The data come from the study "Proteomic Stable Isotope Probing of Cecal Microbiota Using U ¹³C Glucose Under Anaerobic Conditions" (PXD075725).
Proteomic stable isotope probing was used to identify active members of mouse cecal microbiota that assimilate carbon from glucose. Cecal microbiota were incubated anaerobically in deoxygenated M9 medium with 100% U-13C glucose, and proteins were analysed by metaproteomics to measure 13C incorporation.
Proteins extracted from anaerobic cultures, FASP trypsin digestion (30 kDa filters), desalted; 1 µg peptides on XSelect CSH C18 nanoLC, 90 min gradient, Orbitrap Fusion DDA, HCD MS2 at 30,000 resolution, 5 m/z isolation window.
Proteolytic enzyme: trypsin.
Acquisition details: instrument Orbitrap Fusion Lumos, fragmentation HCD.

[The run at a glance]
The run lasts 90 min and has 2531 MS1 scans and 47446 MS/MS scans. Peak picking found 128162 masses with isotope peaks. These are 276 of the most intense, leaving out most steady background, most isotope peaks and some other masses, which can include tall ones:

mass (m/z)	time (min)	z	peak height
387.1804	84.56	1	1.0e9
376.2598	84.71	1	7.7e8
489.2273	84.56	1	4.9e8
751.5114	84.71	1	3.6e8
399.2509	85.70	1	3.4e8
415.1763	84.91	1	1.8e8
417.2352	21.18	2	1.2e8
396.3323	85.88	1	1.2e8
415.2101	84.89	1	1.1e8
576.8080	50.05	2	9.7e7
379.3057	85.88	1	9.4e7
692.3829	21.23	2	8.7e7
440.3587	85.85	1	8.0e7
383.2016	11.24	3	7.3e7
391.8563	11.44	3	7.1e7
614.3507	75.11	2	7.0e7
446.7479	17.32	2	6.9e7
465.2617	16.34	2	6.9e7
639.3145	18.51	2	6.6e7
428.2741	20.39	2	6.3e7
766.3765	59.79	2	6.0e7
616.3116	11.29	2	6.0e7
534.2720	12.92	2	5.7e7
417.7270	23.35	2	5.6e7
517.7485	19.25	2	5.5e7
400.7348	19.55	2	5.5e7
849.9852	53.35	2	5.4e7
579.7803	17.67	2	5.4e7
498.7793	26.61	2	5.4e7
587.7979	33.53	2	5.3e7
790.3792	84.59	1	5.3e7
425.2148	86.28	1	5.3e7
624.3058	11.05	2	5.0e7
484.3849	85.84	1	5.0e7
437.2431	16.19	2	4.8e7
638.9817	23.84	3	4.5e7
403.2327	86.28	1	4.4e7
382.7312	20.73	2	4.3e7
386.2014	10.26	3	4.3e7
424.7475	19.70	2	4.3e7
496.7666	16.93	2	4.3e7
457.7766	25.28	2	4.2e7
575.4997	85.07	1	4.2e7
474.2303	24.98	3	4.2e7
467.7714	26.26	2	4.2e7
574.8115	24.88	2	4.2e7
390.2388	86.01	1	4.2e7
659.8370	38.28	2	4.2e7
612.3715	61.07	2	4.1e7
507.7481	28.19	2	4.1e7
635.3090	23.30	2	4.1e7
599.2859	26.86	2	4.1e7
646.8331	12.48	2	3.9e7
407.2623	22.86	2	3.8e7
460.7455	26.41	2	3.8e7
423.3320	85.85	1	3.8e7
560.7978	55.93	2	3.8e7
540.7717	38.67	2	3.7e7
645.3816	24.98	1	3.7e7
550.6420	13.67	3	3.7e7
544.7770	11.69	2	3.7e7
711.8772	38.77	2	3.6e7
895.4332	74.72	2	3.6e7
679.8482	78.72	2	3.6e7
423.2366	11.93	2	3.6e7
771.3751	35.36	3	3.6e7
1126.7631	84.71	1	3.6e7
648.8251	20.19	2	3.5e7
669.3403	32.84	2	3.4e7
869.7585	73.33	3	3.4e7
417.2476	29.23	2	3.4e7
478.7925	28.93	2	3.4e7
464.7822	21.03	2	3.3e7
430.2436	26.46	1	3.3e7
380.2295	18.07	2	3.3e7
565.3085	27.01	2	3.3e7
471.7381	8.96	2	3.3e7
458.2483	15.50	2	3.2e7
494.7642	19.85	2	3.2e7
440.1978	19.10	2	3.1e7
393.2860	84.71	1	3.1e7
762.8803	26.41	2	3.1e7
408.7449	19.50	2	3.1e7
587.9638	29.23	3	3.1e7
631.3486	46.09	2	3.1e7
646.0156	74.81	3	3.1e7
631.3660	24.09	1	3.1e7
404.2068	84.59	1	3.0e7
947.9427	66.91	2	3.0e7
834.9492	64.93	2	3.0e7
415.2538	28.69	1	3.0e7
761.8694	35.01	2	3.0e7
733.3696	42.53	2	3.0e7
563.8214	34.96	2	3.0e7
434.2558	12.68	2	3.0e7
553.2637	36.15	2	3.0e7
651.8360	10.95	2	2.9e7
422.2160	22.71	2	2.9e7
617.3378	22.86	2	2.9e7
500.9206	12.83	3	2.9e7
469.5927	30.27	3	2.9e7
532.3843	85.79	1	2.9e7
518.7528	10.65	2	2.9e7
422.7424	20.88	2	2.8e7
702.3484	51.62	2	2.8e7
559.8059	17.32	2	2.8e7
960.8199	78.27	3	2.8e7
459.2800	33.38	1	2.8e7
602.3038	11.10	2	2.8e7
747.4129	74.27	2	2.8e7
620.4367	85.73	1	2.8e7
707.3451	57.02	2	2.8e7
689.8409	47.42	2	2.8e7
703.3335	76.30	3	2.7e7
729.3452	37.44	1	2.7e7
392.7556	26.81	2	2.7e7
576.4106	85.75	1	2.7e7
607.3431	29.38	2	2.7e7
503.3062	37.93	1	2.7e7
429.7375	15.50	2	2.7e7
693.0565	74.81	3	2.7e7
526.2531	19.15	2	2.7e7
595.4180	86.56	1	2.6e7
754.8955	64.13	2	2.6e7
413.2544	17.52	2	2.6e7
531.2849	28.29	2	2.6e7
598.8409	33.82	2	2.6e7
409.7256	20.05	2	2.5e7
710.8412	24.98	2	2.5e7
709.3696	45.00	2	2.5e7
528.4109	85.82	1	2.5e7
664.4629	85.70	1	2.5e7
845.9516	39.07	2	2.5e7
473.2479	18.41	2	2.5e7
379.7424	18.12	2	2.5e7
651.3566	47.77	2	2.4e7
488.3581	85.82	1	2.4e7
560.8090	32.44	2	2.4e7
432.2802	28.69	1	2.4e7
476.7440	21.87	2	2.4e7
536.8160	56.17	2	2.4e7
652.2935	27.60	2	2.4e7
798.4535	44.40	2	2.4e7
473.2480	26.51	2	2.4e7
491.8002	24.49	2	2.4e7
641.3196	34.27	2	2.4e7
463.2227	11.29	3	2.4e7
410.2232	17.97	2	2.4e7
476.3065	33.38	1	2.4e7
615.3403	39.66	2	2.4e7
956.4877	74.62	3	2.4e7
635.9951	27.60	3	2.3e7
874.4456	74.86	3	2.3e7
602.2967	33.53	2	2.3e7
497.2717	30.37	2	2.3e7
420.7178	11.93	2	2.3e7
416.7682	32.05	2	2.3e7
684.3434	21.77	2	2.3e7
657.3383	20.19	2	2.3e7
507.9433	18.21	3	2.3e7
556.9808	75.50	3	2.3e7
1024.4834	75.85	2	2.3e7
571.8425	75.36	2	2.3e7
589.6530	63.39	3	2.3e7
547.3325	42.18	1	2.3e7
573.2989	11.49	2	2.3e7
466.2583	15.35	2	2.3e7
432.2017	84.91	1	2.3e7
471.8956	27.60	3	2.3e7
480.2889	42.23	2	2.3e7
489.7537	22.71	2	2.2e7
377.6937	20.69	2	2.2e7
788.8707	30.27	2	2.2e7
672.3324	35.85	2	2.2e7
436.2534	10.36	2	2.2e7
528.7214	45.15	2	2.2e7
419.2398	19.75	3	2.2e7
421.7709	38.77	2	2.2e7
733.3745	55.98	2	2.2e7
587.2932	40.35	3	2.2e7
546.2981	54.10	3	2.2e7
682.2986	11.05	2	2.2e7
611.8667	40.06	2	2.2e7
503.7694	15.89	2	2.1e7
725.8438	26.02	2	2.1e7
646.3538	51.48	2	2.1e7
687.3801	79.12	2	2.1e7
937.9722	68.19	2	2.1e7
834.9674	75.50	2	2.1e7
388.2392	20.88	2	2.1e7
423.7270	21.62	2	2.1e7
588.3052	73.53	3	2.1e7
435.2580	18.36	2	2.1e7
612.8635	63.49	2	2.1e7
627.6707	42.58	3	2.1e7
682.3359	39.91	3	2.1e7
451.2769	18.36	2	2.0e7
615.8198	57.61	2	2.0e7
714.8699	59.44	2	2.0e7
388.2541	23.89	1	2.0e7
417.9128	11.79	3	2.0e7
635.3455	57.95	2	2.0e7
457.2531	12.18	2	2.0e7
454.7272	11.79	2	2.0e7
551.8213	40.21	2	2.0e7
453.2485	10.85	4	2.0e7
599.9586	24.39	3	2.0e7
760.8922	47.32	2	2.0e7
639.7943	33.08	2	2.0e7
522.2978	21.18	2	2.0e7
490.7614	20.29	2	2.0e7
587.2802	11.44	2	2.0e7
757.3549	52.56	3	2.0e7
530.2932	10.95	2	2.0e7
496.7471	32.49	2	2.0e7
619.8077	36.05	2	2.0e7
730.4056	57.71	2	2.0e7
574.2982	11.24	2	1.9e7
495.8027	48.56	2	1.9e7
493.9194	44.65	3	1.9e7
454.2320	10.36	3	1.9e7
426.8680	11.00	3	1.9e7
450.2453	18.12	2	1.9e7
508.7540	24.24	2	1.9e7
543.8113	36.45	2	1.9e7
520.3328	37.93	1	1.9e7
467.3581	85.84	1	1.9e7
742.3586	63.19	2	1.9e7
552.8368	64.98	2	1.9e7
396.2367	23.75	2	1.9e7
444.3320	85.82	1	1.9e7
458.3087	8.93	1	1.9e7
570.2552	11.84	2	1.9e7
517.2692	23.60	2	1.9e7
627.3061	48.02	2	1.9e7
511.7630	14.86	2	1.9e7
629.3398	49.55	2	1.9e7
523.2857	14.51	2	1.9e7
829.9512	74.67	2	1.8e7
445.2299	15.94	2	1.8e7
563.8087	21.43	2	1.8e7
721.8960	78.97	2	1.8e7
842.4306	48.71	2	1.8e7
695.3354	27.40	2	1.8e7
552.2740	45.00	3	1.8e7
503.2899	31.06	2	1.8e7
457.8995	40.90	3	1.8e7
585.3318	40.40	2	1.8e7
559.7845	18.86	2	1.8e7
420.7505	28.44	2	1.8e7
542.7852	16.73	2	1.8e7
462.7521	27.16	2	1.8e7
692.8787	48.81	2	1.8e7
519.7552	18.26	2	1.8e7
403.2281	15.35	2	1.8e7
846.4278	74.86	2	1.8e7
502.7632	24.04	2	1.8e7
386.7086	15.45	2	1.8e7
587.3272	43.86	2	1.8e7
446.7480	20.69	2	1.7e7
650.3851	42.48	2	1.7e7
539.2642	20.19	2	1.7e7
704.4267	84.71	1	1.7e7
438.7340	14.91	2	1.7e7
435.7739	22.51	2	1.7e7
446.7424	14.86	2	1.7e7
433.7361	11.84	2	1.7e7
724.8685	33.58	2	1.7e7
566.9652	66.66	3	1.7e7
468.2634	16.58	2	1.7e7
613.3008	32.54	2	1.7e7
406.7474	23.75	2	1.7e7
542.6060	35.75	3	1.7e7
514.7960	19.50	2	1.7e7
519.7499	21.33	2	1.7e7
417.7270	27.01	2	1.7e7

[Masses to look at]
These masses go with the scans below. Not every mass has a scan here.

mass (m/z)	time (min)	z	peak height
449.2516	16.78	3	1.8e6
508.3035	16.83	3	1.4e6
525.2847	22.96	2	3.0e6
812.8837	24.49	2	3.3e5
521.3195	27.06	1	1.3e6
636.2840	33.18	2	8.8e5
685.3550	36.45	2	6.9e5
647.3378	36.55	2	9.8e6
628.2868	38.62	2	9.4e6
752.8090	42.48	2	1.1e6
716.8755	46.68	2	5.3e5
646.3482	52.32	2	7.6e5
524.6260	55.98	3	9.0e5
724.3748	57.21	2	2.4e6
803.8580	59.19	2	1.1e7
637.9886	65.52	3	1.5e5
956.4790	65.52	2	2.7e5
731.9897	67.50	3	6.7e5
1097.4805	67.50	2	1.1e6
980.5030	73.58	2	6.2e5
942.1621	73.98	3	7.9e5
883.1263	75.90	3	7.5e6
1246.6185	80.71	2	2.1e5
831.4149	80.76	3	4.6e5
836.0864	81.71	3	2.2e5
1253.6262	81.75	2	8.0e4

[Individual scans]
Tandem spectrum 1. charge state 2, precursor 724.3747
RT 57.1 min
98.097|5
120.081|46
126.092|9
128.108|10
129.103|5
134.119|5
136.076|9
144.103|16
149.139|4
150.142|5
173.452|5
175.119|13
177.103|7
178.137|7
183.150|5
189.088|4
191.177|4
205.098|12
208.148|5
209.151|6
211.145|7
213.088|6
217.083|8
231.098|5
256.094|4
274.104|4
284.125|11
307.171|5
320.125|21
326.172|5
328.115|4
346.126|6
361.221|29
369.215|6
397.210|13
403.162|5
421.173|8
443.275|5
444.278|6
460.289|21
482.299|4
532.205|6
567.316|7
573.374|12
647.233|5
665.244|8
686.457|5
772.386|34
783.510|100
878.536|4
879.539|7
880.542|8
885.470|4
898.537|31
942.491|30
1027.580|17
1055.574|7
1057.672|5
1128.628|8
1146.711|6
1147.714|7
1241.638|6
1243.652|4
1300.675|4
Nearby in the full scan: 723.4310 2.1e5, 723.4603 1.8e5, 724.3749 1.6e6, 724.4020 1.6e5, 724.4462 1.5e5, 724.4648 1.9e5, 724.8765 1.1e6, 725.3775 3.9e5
Putative IDs:
  FGDTEDPLLVSVR: almost certain
Peak assignments:
y1: 175.119
y3: 361.221
y4: 460.289
y5: 573.374
y6: 686.457
y7: 783.510
y8: 898.537
y9: 1027.580
y10: 1128.628
y11: 1243.652
y12: 1300.675
b2: 205.098
b3: 320.125
b4: 421.173
b6: 665.244
b4-H2O: 403.162
b5-H2O: 532.205
b6-H2O: 647.233
a2: 177.103
internal PL-CO: 183.150
internal DT-CO: 189.088
internal PL: 211.145
internal DP: 213.088
internal DT: 217.083
internal TE: 231.098
internal GDT-H2O: 256.094
internal GDT: 274.104
internal DPL: 326.172
internal DTE-H2O: 328.115
internal DTE: 346.126
imm F: 120.081

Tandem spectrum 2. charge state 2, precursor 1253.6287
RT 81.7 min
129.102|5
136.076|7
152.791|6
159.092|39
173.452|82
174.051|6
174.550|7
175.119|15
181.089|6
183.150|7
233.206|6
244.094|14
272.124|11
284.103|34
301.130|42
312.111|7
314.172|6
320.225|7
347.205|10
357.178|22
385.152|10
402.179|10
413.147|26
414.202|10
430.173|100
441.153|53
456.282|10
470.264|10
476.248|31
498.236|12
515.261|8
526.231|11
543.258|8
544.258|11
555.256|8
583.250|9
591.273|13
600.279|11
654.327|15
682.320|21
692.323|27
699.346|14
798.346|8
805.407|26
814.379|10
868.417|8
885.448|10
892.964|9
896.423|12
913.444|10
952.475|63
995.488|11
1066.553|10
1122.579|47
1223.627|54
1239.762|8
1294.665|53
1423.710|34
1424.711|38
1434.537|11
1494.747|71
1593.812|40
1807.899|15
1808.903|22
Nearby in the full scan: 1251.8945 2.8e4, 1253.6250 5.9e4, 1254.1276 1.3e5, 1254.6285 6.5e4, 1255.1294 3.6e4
Putative IDs: unidentified

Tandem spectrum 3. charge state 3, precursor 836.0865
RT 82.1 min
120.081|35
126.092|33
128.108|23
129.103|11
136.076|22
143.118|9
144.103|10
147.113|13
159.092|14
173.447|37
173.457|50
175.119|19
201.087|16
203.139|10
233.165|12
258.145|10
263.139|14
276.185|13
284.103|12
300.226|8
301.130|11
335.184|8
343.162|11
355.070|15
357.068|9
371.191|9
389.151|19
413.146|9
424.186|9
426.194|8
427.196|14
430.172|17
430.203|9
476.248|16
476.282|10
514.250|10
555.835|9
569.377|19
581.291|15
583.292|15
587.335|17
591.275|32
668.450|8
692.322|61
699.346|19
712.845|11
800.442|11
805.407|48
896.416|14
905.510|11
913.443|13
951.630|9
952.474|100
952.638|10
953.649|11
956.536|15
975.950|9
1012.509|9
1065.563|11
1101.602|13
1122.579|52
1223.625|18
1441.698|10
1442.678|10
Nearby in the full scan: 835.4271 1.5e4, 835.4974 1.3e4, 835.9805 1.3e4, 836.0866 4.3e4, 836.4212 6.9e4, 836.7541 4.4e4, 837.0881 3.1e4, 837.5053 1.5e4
Putative IDs:
  WNEVGVD(me)VVAEATGIFLTDETAR: more likely than not
Peak assignments:
y1: 175.119
y4: 476.248
y5: 591.275
y6: 692.322
y7: 805.407
y8: 952.474
y9: 1065.563
y10: 1122.579
y11: 1223.625
b2: 301.130
b3: 430.172
b8: 913.443
b9: 1012.509
b14: 1441.698
b2-NH3: 284.103
b3-NH3: 413.146
b8-NH3: 896.416
internal AE: 201.087
internal NEV: 343.162
internal VAEA: 371.191
imm F: 120.081
imm W: 159.092

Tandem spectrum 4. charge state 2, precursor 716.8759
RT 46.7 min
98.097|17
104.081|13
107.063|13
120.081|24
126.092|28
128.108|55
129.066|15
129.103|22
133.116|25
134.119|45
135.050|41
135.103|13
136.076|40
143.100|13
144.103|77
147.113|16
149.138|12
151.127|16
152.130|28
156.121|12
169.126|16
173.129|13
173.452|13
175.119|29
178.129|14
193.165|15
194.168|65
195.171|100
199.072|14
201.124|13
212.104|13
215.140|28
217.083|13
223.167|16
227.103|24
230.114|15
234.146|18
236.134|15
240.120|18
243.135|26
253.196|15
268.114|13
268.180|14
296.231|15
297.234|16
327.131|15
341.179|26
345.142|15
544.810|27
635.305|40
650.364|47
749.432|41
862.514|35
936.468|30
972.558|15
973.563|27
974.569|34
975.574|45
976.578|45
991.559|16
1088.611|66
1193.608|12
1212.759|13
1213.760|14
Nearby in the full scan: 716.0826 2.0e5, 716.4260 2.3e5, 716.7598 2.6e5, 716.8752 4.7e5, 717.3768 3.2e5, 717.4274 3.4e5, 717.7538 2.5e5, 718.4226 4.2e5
Putative IDs:
  AGTDPELVYQAIR: almost certain
Peak assignments:
y1: 175.119
y5: 650.364
y6: 749.432
y7: 862.514
y8: 991.559
y9: 1088.611
y9++: 544.810
b2: 129.066
b3: 230.114
b4: 345.142
b3-H2O: 212.104
b4-H2O: 327.131
imm Y: 136.076

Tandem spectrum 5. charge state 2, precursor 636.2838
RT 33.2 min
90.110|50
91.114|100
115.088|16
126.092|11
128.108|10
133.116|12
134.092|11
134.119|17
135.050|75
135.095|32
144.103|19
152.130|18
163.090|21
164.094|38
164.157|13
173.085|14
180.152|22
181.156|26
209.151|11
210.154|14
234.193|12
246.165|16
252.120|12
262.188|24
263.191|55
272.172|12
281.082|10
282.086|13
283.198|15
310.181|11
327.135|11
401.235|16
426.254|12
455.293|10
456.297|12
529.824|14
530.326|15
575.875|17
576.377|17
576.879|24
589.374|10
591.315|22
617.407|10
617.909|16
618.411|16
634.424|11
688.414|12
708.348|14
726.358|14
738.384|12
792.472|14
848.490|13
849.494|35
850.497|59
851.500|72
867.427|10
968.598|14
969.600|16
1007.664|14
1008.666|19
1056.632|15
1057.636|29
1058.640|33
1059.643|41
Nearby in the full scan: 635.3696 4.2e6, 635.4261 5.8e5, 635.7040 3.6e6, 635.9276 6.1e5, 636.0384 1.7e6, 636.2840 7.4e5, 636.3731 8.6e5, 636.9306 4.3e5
Putative IDs:
  M(ox)EQEFPEAFK: highly likely
Peak assignments:
y5: 591.315
y6: 738.384
y7: 867.427

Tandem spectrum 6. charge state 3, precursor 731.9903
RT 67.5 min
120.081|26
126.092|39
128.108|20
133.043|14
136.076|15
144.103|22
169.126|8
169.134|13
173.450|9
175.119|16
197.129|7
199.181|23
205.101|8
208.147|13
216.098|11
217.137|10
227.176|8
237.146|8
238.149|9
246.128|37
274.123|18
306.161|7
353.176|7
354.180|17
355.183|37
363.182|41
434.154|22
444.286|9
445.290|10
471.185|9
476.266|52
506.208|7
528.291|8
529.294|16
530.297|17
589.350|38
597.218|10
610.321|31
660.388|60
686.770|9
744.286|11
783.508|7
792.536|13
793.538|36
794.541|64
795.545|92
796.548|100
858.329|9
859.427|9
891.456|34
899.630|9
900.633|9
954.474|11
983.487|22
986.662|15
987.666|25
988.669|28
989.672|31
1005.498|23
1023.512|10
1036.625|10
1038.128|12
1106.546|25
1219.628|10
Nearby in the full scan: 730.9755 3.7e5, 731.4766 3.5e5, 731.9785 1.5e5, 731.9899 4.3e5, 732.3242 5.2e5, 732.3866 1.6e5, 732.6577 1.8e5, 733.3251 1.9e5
Putative IDs:
  C(cam)LC(cam)YFNTETNC(cam)AAILGMR: almost certain
Peak assignments:
y1: 175.119
y2: 306.161
y3: 363.182
y4: 476.266
y5: 589.350
y6: 660.388
y8: 891.456
y9: 1005.498
y10: 1106.546
b2: 274.123
b3: 434.154
b4: 597.218
b5: 744.286
b6: 858.329
a1: 133.043
a2: 246.128
imm F: 120.081
imm Y: 136.076

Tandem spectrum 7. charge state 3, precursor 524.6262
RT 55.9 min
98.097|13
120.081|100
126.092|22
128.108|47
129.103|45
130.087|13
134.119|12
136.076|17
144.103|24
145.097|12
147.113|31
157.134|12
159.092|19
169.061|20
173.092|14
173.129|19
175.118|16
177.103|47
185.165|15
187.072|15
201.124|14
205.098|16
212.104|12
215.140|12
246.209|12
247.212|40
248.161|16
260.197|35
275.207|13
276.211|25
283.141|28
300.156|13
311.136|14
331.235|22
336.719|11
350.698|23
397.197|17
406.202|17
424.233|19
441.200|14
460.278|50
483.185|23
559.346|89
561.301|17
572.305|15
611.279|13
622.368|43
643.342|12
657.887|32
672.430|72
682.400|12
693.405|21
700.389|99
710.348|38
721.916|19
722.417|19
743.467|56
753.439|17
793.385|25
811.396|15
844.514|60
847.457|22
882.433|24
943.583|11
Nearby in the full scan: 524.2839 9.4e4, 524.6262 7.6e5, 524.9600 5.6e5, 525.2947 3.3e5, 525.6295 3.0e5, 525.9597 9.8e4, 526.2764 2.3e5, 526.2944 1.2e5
Putative IDs: no peptide assigned

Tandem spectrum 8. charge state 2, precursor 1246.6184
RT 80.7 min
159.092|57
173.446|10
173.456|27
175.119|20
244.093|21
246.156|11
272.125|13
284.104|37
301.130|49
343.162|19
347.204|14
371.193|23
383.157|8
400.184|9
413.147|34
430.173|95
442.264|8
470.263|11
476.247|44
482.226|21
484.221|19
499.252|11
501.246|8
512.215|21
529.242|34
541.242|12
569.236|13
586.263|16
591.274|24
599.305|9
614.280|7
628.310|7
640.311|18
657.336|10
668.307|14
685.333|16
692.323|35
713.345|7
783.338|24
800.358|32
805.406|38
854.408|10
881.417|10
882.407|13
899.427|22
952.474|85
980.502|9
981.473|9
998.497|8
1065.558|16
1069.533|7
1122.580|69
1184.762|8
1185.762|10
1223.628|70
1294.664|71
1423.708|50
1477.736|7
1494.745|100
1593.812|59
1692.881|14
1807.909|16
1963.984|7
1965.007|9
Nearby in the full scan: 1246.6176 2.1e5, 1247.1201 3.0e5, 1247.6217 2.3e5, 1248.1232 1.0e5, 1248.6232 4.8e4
Putative IDs:
  WNEVGVDVVAEATGIFLTDETAR: almost certain
Peak assignments:
y1: 175.119
y2: 246.156
y3: 347.204
y4: 476.247
y5: 591.274
y6: 692.323
y7: 805.406
y8: 952.474
y9: 1065.558
y10: 1122.580
y11: 1223.628
y12: 1294.664
y13: 1423.708
y14: 1494.745
y15: 1593.812
y16: 1692.881
y17: 1807.909
y19: 1963.984
b2: 301.130
b3: 430.173
b4: 529.242
b5: 586.263
b6: 685.333
b7: 800.358
b8: 899.427
b9: 998.497
b10: 1069.533
b2-NH3: 284.104
b3-NH3: 413.147
b4-NH3: 512.215
b5-NH3: 569.236
b6-NH3: 668.307
b7-NH3: 783.338
b8-H2O: 881.417
b8-NH3: 882.407
b9-NH3: 981.473
a4: 501.246
a6: 657.336
internal NE: 244.093
internal GVD: 272.125
internal NEV: 343.162
internal VGVD: 371.193
internal NEVG: 400.184
imm W: 159.092

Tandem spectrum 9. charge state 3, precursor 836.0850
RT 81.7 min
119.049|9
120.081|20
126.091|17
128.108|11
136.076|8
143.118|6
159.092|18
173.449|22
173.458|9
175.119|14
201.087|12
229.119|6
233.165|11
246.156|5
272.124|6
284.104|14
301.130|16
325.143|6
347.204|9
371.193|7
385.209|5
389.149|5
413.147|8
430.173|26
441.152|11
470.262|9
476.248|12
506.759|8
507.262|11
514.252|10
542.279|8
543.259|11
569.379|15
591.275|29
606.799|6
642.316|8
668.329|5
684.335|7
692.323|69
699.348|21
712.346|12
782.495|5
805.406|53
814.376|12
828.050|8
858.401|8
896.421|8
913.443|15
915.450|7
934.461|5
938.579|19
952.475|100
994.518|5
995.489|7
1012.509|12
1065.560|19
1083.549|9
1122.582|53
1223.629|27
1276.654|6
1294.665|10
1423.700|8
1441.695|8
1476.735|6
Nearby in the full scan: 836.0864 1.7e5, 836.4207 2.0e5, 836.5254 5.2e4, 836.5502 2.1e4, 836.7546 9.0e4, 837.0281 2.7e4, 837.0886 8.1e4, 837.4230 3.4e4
Putative IDs:
  WNEVGVD(me)VVAEATGIFLTDETAR: less likely
  WNE(me)VGVDVVAEATGIFLTDETAR: less likely
The site of the modification is ambiguous.
Peak assignments for the leading candidate:
y1: 175.119
y2: 246.156
y3: 347.204
y4: 476.248
y5: 591.275
y6: 692.323
y7: 805.406
y8: 952.475
y9: 1065.560
y10: 1122.582
y11: 1223.629
y12: 1294.665
y13: 1423.700
b2: 301.130
b3: 430.173
b7: 814.376
b8: 913.443
b9: 1012.509
b10: 1083.549
b14: 1441.695
y8-H2O: 934.461
y12-H2O: 1276.654
y14-H2O: 1476.735
b2-NH3: 284.104
b3-NH3: 413.147
b8-NH3: 896.421
b9-NH3: 995.489
internal AE: 201.087
internal EV: 229.119
internal AEA: 272.124
internal VAEA: 371.193
internal EVGV: 385.209
imm F: 120.081
imm W: 159.092

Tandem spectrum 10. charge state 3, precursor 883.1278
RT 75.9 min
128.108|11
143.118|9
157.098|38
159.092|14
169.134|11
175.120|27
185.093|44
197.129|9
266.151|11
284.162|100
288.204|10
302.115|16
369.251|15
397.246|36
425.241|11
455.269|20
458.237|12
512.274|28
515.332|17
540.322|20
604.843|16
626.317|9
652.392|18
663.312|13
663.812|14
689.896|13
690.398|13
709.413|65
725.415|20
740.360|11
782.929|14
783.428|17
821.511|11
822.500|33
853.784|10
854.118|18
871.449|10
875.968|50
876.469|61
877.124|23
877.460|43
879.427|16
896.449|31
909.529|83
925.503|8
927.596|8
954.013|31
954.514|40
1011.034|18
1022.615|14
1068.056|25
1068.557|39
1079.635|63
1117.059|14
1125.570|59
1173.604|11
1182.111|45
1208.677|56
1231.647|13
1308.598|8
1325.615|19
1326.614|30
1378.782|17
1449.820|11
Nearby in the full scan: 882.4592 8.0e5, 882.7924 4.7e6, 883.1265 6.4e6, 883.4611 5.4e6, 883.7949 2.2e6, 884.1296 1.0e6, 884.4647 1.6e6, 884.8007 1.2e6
Putative IDs:
  SALYYEELGADIIVPSVSINHDLK isolated at M+1: about even
Peak assignments:
y4: 512.274
y5: 626.317
y8: 925.503
y11: 1208.677
y11++: 604.843
b12: 1325.615
y13-NH3++: 709.413
parent-NH3+++: 877.124
parent-NH3+++ iso1: 877.460
b12 iso1: 1326.614

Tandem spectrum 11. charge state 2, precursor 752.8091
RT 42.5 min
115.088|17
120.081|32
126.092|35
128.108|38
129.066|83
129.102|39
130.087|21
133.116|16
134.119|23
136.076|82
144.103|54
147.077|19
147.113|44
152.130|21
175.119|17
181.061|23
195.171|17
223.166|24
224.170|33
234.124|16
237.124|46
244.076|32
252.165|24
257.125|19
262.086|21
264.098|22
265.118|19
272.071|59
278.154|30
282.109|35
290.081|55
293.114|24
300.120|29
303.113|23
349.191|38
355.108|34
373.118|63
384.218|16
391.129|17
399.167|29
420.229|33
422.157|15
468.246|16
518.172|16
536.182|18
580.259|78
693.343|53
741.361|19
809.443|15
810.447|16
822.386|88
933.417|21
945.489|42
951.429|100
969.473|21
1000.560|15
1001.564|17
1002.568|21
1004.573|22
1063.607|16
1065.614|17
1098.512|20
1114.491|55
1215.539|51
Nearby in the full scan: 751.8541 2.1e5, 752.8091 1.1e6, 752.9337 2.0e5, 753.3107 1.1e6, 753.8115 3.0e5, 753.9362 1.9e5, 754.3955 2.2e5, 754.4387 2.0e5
Putative IDs:
  EC(cam)TYEEIC(cam)AAMK: almost certain
Peak assignments:
y1: 147.113
y2: 278.154
y3: 349.191
y4: 420.229
y5: 580.259
y6: 693.343
y7: 822.386
y8: 951.429
y9: 1114.491
y10: 1215.539
b2: 290.081
b3: 391.129
y1-H2O: 129.102
y1-NH3: 130.087
y8-H2O: 933.417
b2-H2O: 272.071
b3-H2O: 373.118
b4-H2O: 536.182
a2: 262.086
internal TY-CO: 237.124
internal TY: 265.118
internal YE: 293.114
internal C(cam)AA: 303.113
internal YEE: 422.157
imm Y: 136.076

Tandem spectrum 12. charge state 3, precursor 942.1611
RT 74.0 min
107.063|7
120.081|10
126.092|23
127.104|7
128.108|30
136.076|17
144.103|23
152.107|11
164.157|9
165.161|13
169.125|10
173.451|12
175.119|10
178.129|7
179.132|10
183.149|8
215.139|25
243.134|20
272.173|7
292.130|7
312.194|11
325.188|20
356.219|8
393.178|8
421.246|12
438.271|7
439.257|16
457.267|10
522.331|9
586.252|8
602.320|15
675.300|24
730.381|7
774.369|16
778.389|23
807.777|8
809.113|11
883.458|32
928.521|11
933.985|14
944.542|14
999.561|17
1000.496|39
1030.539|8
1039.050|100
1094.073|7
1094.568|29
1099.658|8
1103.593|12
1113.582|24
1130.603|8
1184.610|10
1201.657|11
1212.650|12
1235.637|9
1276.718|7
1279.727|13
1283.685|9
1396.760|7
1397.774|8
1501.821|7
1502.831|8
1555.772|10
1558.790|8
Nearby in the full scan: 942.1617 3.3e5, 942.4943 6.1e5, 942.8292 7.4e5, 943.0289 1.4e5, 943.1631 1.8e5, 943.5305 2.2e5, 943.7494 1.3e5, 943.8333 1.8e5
Putative IDs:
  EILTYQPITPIPNAHTSVEGIFMPR: highly likely
Peak assignments:
y1: 175.119
y2: 272.173
y14: 1555.772
y14++: 778.389
y16++: 883.458
y17++: 933.985
y19++: 1039.050
y21++: 1184.610
b2: 243.134
b3: 356.219
b4: 457.267
y19-NH3++: 1030.539
y20-H2O++: 1094.073
y20-NH3++: 1094.568
b4-H2O: 439.257
b5-H2O: 602.320
b6-H2O: 730.381
a2: 215.139
internal YQ: 292.130
internal PIT: 312.194
internal IPN: 325.188
internal TYQ: 393.178
internal PITPI: 522.331
imm F: 120.081
imm Y: 136.076

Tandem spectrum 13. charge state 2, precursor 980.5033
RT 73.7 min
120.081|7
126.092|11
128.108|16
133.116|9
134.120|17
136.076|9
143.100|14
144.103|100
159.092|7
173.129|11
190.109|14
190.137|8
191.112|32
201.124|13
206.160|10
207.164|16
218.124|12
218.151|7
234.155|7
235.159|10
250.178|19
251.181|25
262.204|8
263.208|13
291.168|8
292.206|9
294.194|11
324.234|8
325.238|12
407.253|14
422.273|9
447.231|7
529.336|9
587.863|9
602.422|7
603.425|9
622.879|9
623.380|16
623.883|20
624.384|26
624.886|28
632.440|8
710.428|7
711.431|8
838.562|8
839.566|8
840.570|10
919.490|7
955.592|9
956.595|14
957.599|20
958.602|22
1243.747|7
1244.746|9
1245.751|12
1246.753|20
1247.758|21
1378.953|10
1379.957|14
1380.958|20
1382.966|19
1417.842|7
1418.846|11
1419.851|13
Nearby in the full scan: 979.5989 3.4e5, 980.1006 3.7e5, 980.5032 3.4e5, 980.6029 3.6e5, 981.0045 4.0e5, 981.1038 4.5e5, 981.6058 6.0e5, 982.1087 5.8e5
Putative IDs:
  TVVWNGPMGVFENPTLAK: about even
Peak assignments:
y2: 218.151
y5: 529.336
y8: 919.490
b2: 201.124
a2: 173.129
imm F: 120.081
imm W: 159.092

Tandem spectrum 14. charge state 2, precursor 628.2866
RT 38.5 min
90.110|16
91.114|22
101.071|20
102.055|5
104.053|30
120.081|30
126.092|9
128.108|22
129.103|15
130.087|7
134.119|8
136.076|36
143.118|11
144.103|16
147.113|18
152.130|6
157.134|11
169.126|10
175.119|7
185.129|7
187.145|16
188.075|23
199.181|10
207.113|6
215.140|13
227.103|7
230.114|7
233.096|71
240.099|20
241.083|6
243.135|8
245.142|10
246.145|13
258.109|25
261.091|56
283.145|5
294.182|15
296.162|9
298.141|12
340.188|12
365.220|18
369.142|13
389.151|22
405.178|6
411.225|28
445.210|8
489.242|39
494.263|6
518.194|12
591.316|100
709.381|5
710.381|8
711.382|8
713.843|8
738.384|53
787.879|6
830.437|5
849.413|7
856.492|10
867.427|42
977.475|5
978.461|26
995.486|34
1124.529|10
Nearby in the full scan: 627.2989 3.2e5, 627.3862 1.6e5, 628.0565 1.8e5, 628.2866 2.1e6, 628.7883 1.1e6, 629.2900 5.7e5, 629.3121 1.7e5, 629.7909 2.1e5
Compared with scan 5, the neutral mass is about 15.99 Da lighter. Shared peaks include that scan's y5, y6 and y7.
Putative IDs:
  MEQEFPEAFK: almost certain
Peak assignments:
y1: 147.113
y2: 294.182
y3: 365.220
y4: 494.263
y5: 591.316
y5++: 296.162
y6: 738.384
y7: 867.427
y8: 995.486
y9: 1124.529
b2: 261.091
b3: 389.151
b4: 518.194
y1-H2O: 129.103
y1-NH3: 130.087
y7-H2O: 849.413
y8-H2O: 977.475
y8-NH3: 978.461
y8-H2O++: 489.242
a2: 233.096
internal PE: 227.103
internal EQ-CO: 230.114
internal EQ-H2O: 240.099
internal EQ: 258.109
internal PEA: 298.141
internal QEF: 405.178
internal FPEA: 445.210
imm Q: 101.071
imm E: 102.055
imm M: 104.053
imm F: 120.081

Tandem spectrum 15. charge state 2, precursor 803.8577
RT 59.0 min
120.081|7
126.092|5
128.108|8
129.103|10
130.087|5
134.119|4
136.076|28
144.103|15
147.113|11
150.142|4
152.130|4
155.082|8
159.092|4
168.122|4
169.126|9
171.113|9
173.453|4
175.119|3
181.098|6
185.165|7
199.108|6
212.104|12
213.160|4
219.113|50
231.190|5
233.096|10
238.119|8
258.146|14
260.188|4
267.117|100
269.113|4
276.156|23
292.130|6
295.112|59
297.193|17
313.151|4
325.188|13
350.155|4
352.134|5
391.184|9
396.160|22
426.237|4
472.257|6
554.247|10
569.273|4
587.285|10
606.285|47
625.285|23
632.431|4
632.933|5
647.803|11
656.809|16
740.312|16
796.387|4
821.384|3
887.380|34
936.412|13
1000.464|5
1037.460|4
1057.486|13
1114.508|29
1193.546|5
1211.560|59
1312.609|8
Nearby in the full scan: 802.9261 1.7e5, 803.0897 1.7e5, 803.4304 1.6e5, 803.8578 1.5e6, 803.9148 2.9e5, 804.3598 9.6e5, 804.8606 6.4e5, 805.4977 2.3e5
Putative IDs:
  YMTPGGIFDAYDEK: almost certain
Peak assignments:
y1: 147.113
y2: 276.156
y3: 391.184
y4: 554.247
y5: 625.285
y6: 740.312
y7: 887.380
y8: 1000.464
y9: 1057.486
y10: 1114.508
y11: 1211.560
y11++: 606.285
y12: 1312.609
y12++: 656.809
b2: 295.112
b3: 396.160
y1-H2O: 129.103
y1-NH3: 130.087
y2-H2O: 258.146
y11-H2O: 1193.546
y12-H2O++: 647.803
a2: 267.117
internal PG: 155.082
internal GI: 171.113
internal TP-H2O: 181.098
internal TP: 199.108
internal PGG: 212.104
internal MT: 233.096
internal TPGG: 313.151
internal PGGI: 325.188
internal PGGIF: 472.257
internal PGGIFD: 587.285
imm F: 120.081
imm Y: 136.076

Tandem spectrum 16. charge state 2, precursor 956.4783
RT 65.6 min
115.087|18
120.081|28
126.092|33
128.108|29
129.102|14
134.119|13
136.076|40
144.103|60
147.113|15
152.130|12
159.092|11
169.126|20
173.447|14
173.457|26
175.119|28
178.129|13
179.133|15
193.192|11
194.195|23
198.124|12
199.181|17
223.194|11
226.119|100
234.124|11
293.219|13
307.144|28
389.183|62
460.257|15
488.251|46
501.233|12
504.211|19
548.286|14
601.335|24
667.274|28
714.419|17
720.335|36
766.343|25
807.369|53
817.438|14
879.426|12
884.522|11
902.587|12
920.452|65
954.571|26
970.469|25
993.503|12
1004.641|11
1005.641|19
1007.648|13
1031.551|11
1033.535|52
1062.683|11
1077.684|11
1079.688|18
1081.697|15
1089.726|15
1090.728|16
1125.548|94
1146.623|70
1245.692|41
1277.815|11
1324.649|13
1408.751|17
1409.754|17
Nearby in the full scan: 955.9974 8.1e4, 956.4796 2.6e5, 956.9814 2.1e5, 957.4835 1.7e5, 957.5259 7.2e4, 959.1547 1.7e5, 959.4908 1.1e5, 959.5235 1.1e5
Putative IDs:
  YNPEYVIILSGDQIC(cam)K: almost certain
Peak assignments:
y1: 147.113
y2: 307.144
y4: 548.286
y6: 720.335
y7: 807.369
y8: 920.452
y9: 1033.535
y10: 1146.623
y11: 1245.692
y12: 1408.751
b4: 504.211
b5: 667.274
b6: 766.343
b7: 879.426
y1-H2O: 129.102
imm Y: 136.076
y12 iso1: 1409.754

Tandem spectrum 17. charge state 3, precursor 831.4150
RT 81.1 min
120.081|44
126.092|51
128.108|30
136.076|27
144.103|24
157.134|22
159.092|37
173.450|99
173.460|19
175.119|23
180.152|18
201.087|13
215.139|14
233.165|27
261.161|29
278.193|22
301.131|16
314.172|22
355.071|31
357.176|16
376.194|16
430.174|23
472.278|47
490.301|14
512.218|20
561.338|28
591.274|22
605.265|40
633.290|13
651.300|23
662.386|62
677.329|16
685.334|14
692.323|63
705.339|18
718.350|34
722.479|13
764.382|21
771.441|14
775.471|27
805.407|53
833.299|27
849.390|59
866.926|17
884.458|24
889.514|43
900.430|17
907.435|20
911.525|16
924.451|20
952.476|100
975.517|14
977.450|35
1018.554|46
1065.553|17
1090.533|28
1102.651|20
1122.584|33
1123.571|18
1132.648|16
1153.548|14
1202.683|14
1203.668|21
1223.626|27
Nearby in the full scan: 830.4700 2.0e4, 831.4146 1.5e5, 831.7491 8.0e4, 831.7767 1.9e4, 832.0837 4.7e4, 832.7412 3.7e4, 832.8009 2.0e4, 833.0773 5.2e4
The same neutral mass as scan 8, at another charge and at about the same time. Recurring here: that scan's y1, y5, y6, y7, y8, y9, y10 and y11.
Putative IDs:
  WNEVGVDVVAEATGIFLTDETAR: almost certain
Peak assignments:
y1: 175.119
y5: 591.274
y6: 692.323
y7: 805.407
y8: 952.476
y9: 1065.553
y10: 1122.584
y11: 1223.626
b2: 301.131
b3: 430.174
b6: 685.334
b4-NH3: 512.218
internal VDV: 314.172
imm F: 120.081
imm W: 159.092

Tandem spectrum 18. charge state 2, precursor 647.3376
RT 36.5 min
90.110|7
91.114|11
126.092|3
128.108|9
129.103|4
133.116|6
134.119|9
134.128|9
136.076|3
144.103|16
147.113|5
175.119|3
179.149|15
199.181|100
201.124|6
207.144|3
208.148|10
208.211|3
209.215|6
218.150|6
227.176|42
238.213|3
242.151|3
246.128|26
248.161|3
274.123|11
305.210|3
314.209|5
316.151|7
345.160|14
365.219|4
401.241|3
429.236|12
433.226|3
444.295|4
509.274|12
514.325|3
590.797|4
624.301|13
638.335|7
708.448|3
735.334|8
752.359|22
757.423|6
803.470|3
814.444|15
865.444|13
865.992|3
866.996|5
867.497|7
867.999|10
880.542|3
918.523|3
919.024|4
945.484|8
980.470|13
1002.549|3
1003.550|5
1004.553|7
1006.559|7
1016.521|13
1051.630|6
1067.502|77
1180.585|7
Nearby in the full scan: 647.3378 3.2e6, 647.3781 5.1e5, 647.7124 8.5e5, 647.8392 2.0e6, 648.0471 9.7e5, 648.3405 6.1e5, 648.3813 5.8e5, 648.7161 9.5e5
Putative IDs:
  ILSDIQDGSFAK: almost certain
Peak assignments:
y1: 147.113
y2: 218.150
y3: 365.219
y5: 509.274
y6: 624.301
y7: 752.359
y8: 865.444
y8++: 433.226
y9: 980.470
y10: 1067.502
y11: 1180.585
y11++: 590.797
b2: 227.176
b3: 314.209
b4: 429.236
y1-H2O: 129.103
y2-NH3: 201.124
y7-NH3: 735.334
a2: 199.181
a4: 401.241
parent-H2O++: 638.335
internal IQ: 242.151
internal LSD: 316.151

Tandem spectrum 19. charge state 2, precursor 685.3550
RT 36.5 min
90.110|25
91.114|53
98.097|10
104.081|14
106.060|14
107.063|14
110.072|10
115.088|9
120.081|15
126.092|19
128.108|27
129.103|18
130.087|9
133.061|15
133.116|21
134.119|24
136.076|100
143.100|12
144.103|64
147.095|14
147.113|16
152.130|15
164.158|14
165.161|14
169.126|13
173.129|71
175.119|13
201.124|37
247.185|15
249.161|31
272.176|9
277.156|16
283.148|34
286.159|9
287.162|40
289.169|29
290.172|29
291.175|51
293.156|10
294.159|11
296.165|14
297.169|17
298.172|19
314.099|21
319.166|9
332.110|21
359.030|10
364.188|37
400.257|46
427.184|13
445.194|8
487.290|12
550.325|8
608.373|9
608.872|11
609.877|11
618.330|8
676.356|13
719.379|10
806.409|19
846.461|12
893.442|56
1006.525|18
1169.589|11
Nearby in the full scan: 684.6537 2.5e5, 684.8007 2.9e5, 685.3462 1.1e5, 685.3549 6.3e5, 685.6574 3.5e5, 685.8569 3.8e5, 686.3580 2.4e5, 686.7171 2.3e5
Putative IDs:
  SIYLSSTMSPGVK: almost certain
Peak assignments:
y1: 147.113
y4: 400.257
y5: 487.290
y6: 618.330
y7: 719.379
y8: 806.409
y9: 893.442
y10: 1006.525
y11: 1169.589
b2: 201.124
b3: 364.188
y1-H2O: 129.103
y1-NH3: 130.087
a2: 173.129
parent-H2O++: 676.356
imm Y: 136.076

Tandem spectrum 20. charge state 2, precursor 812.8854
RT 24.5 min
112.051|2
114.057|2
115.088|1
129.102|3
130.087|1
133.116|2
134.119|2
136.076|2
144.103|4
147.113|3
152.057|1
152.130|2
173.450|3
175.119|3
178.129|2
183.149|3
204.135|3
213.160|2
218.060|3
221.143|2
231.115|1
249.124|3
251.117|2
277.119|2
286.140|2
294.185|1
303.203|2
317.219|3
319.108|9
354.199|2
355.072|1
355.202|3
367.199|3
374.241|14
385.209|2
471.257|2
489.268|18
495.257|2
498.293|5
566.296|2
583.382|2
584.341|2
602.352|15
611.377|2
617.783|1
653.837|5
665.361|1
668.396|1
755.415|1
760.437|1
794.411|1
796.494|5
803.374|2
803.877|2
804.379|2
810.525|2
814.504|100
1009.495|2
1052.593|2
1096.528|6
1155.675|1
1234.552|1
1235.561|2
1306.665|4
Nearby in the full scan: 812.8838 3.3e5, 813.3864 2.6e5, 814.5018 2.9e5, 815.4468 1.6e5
Putative IDs:
  C(cam)GTPLSSQEVAQGYK: almost certain
Peak assignments:
y1: 147.113
y3: 367.199
y4: 495.257
y5: 566.296
y6: 665.361
y7: 794.411
y9: 1009.495
y10: 1096.528
y12: 1306.665
y12++: 653.837
b2: 218.060
b3: 319.108
y1-H2O: 129.102
y1-NH3: 130.087
parent-H2O++: 803.877
parent-NH3++: 804.379
imm Y: 136.076

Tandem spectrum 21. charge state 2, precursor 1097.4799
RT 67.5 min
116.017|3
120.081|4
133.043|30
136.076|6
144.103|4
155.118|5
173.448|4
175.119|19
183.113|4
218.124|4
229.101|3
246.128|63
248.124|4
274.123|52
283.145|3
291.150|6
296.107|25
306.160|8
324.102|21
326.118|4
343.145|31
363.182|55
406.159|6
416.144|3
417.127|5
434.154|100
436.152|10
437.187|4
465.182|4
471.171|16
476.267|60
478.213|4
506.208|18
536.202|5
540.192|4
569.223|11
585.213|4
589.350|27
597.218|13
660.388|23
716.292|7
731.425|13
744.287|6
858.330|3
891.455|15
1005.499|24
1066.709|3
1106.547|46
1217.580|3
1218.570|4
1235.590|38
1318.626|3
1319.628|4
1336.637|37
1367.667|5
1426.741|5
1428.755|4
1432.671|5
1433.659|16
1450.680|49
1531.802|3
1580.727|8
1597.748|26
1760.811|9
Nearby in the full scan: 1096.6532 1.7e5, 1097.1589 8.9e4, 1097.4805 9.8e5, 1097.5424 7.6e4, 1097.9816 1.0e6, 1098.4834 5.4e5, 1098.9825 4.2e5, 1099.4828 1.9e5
Same neutral mass as scan 6, at another charge and at about the same time. Recurring here: that scan's y2, y3, y4, y5, y6, y8, y9 and y10.
Putative IDs:
  C(cam)LC(cam)YFNTETNC(cam)AAILGMR: almost certain
Peak assignments:
y1: 175.119
y2: 306.160
y3: 363.182
y4: 476.267
y5: 589.350
y6: 660.388
y7: 731.425
y8: 891.455
y9: 1005.499
y10: 1106.547
y11: 1235.590
y12: 1336.637
y13: 1450.680
y14: 1597.748
y15: 1760.811
b2: 274.123
b3: 434.154
b4: 597.218
b5: 744.287
b6: 858.330
y11-H2O: 1217.580
y11-NH3: 1218.570
y12-H2O: 1318.626
y13-H2O: 1432.671
y13-NH3: 1433.659
y14-NH3: 1580.727
b3-H2O: 416.144
a1: 133.043
a2: 246.128
a3: 406.159
a4: 569.223
a5: 716.292
internal C(cam)Y-CO: 296.107
internal C(cam)Y: 324.102
internal LC(cam)Y: 437.187
internal C(cam)YF: 471.171
internal C(cam)YFN: 585.213
imm F: 120.081
imm Y: 136.076
y12-H2O iso1: 1319.628

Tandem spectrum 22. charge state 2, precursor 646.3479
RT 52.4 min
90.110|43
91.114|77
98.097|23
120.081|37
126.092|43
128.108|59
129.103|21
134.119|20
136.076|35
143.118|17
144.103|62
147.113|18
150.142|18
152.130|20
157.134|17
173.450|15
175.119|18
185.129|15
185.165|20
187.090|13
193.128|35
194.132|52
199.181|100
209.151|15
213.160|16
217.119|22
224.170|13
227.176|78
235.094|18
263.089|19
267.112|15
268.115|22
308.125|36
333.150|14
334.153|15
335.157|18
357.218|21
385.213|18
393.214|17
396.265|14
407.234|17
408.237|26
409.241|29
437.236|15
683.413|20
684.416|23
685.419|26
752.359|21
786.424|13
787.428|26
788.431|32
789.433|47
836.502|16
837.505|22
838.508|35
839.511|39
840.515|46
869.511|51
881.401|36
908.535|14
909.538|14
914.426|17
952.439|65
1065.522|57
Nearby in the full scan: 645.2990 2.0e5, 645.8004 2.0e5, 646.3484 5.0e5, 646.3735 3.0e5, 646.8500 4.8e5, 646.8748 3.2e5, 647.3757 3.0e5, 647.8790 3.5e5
Putative IDs:
  ILLAEDDFVTR: almost certain
Peak assignments:
y1: 175.119
y6: 752.359
y7: 881.401
y8: 952.439
y9: 1065.522
b2: 227.176
a2: 199.181
imm F: 120.081

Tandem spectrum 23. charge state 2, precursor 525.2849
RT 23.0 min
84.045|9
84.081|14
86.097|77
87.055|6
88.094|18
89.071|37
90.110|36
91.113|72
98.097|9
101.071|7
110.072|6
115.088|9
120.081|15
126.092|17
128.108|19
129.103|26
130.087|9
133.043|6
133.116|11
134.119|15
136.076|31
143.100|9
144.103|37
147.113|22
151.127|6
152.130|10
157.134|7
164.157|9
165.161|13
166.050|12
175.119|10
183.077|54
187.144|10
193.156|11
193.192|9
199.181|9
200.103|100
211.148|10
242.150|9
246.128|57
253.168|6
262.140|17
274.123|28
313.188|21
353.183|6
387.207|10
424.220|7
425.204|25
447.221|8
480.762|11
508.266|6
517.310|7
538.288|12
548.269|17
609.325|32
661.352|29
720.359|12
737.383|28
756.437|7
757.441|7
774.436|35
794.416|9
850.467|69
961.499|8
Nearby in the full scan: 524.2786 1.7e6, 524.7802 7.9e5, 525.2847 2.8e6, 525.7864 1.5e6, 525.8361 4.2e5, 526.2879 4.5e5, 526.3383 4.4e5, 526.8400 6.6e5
Putative IDs:
  AQLQALYDK: almost certain
Peak assignments:
y1: 147.113
y2: 262.140
y3: 425.204
y4: 538.288
y5: 609.325
y6: 737.383
y7: 850.467
b2: 200.103
b3: 313.188
y1-H2O: 129.103
y1-NH3: 130.087
y6-NH3: 720.359
y8-NH3: 961.499
y8-H2O++: 480.762
b2-NH3: 183.077
b4-NH3: 424.220
internal QL: 242.150
imm Q-NH3: 84.045
imm K-NH3: 84.081
imm L/I: 86.097
imm Q: 101.071
imm Y: 136.076

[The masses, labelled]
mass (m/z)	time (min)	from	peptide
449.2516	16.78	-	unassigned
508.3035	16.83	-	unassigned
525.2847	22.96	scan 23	AQLQALYDK
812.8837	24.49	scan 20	C(cam)GTPLSSQEVAQGYK
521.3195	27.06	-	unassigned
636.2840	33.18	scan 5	M(ox)EQEFPEAFK
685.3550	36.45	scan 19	SIYLSSTMSPGVK
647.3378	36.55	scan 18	ILSDIQDGSFAK
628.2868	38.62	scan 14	MEQEFPEAFK
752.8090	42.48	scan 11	EC(cam)TYEEIC(cam)AAMK
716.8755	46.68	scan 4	AGTDPELVYQAIR
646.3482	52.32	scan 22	ILLAEDDFVTR
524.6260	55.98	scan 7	unassigned
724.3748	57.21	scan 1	FGDTEDPLLVSVR
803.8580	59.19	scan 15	YMTPGGIFDAYDEK
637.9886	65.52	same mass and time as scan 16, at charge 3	YNPEYVIILSGDQIC(cam)K
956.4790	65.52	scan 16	YNPEYVIILSGDQIC(cam)K
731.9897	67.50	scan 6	C(cam)LC(cam)YFNTETNC(cam)AAILGMR
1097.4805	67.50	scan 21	C(cam)LC(cam)YFNTETNC(cam)AAILGMR
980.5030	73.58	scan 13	TVVWNGPMGVFENPTLAK (uncertain)
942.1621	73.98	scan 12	EILTYQPITPIPNAHTSVEGIFMPR
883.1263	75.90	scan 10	SALYYEELGADIIVPSVSINHDLK isolated at M+1 (only a guess)
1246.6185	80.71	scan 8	WNEVGVDVVAEATGIFLTDETAR
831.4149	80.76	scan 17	WNEVGVDVVAEATGIFLTDETAR
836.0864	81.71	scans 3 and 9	WNEVGVD(me)VVAEATGIFLTDETAR (uncertain)
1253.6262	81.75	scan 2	unassigned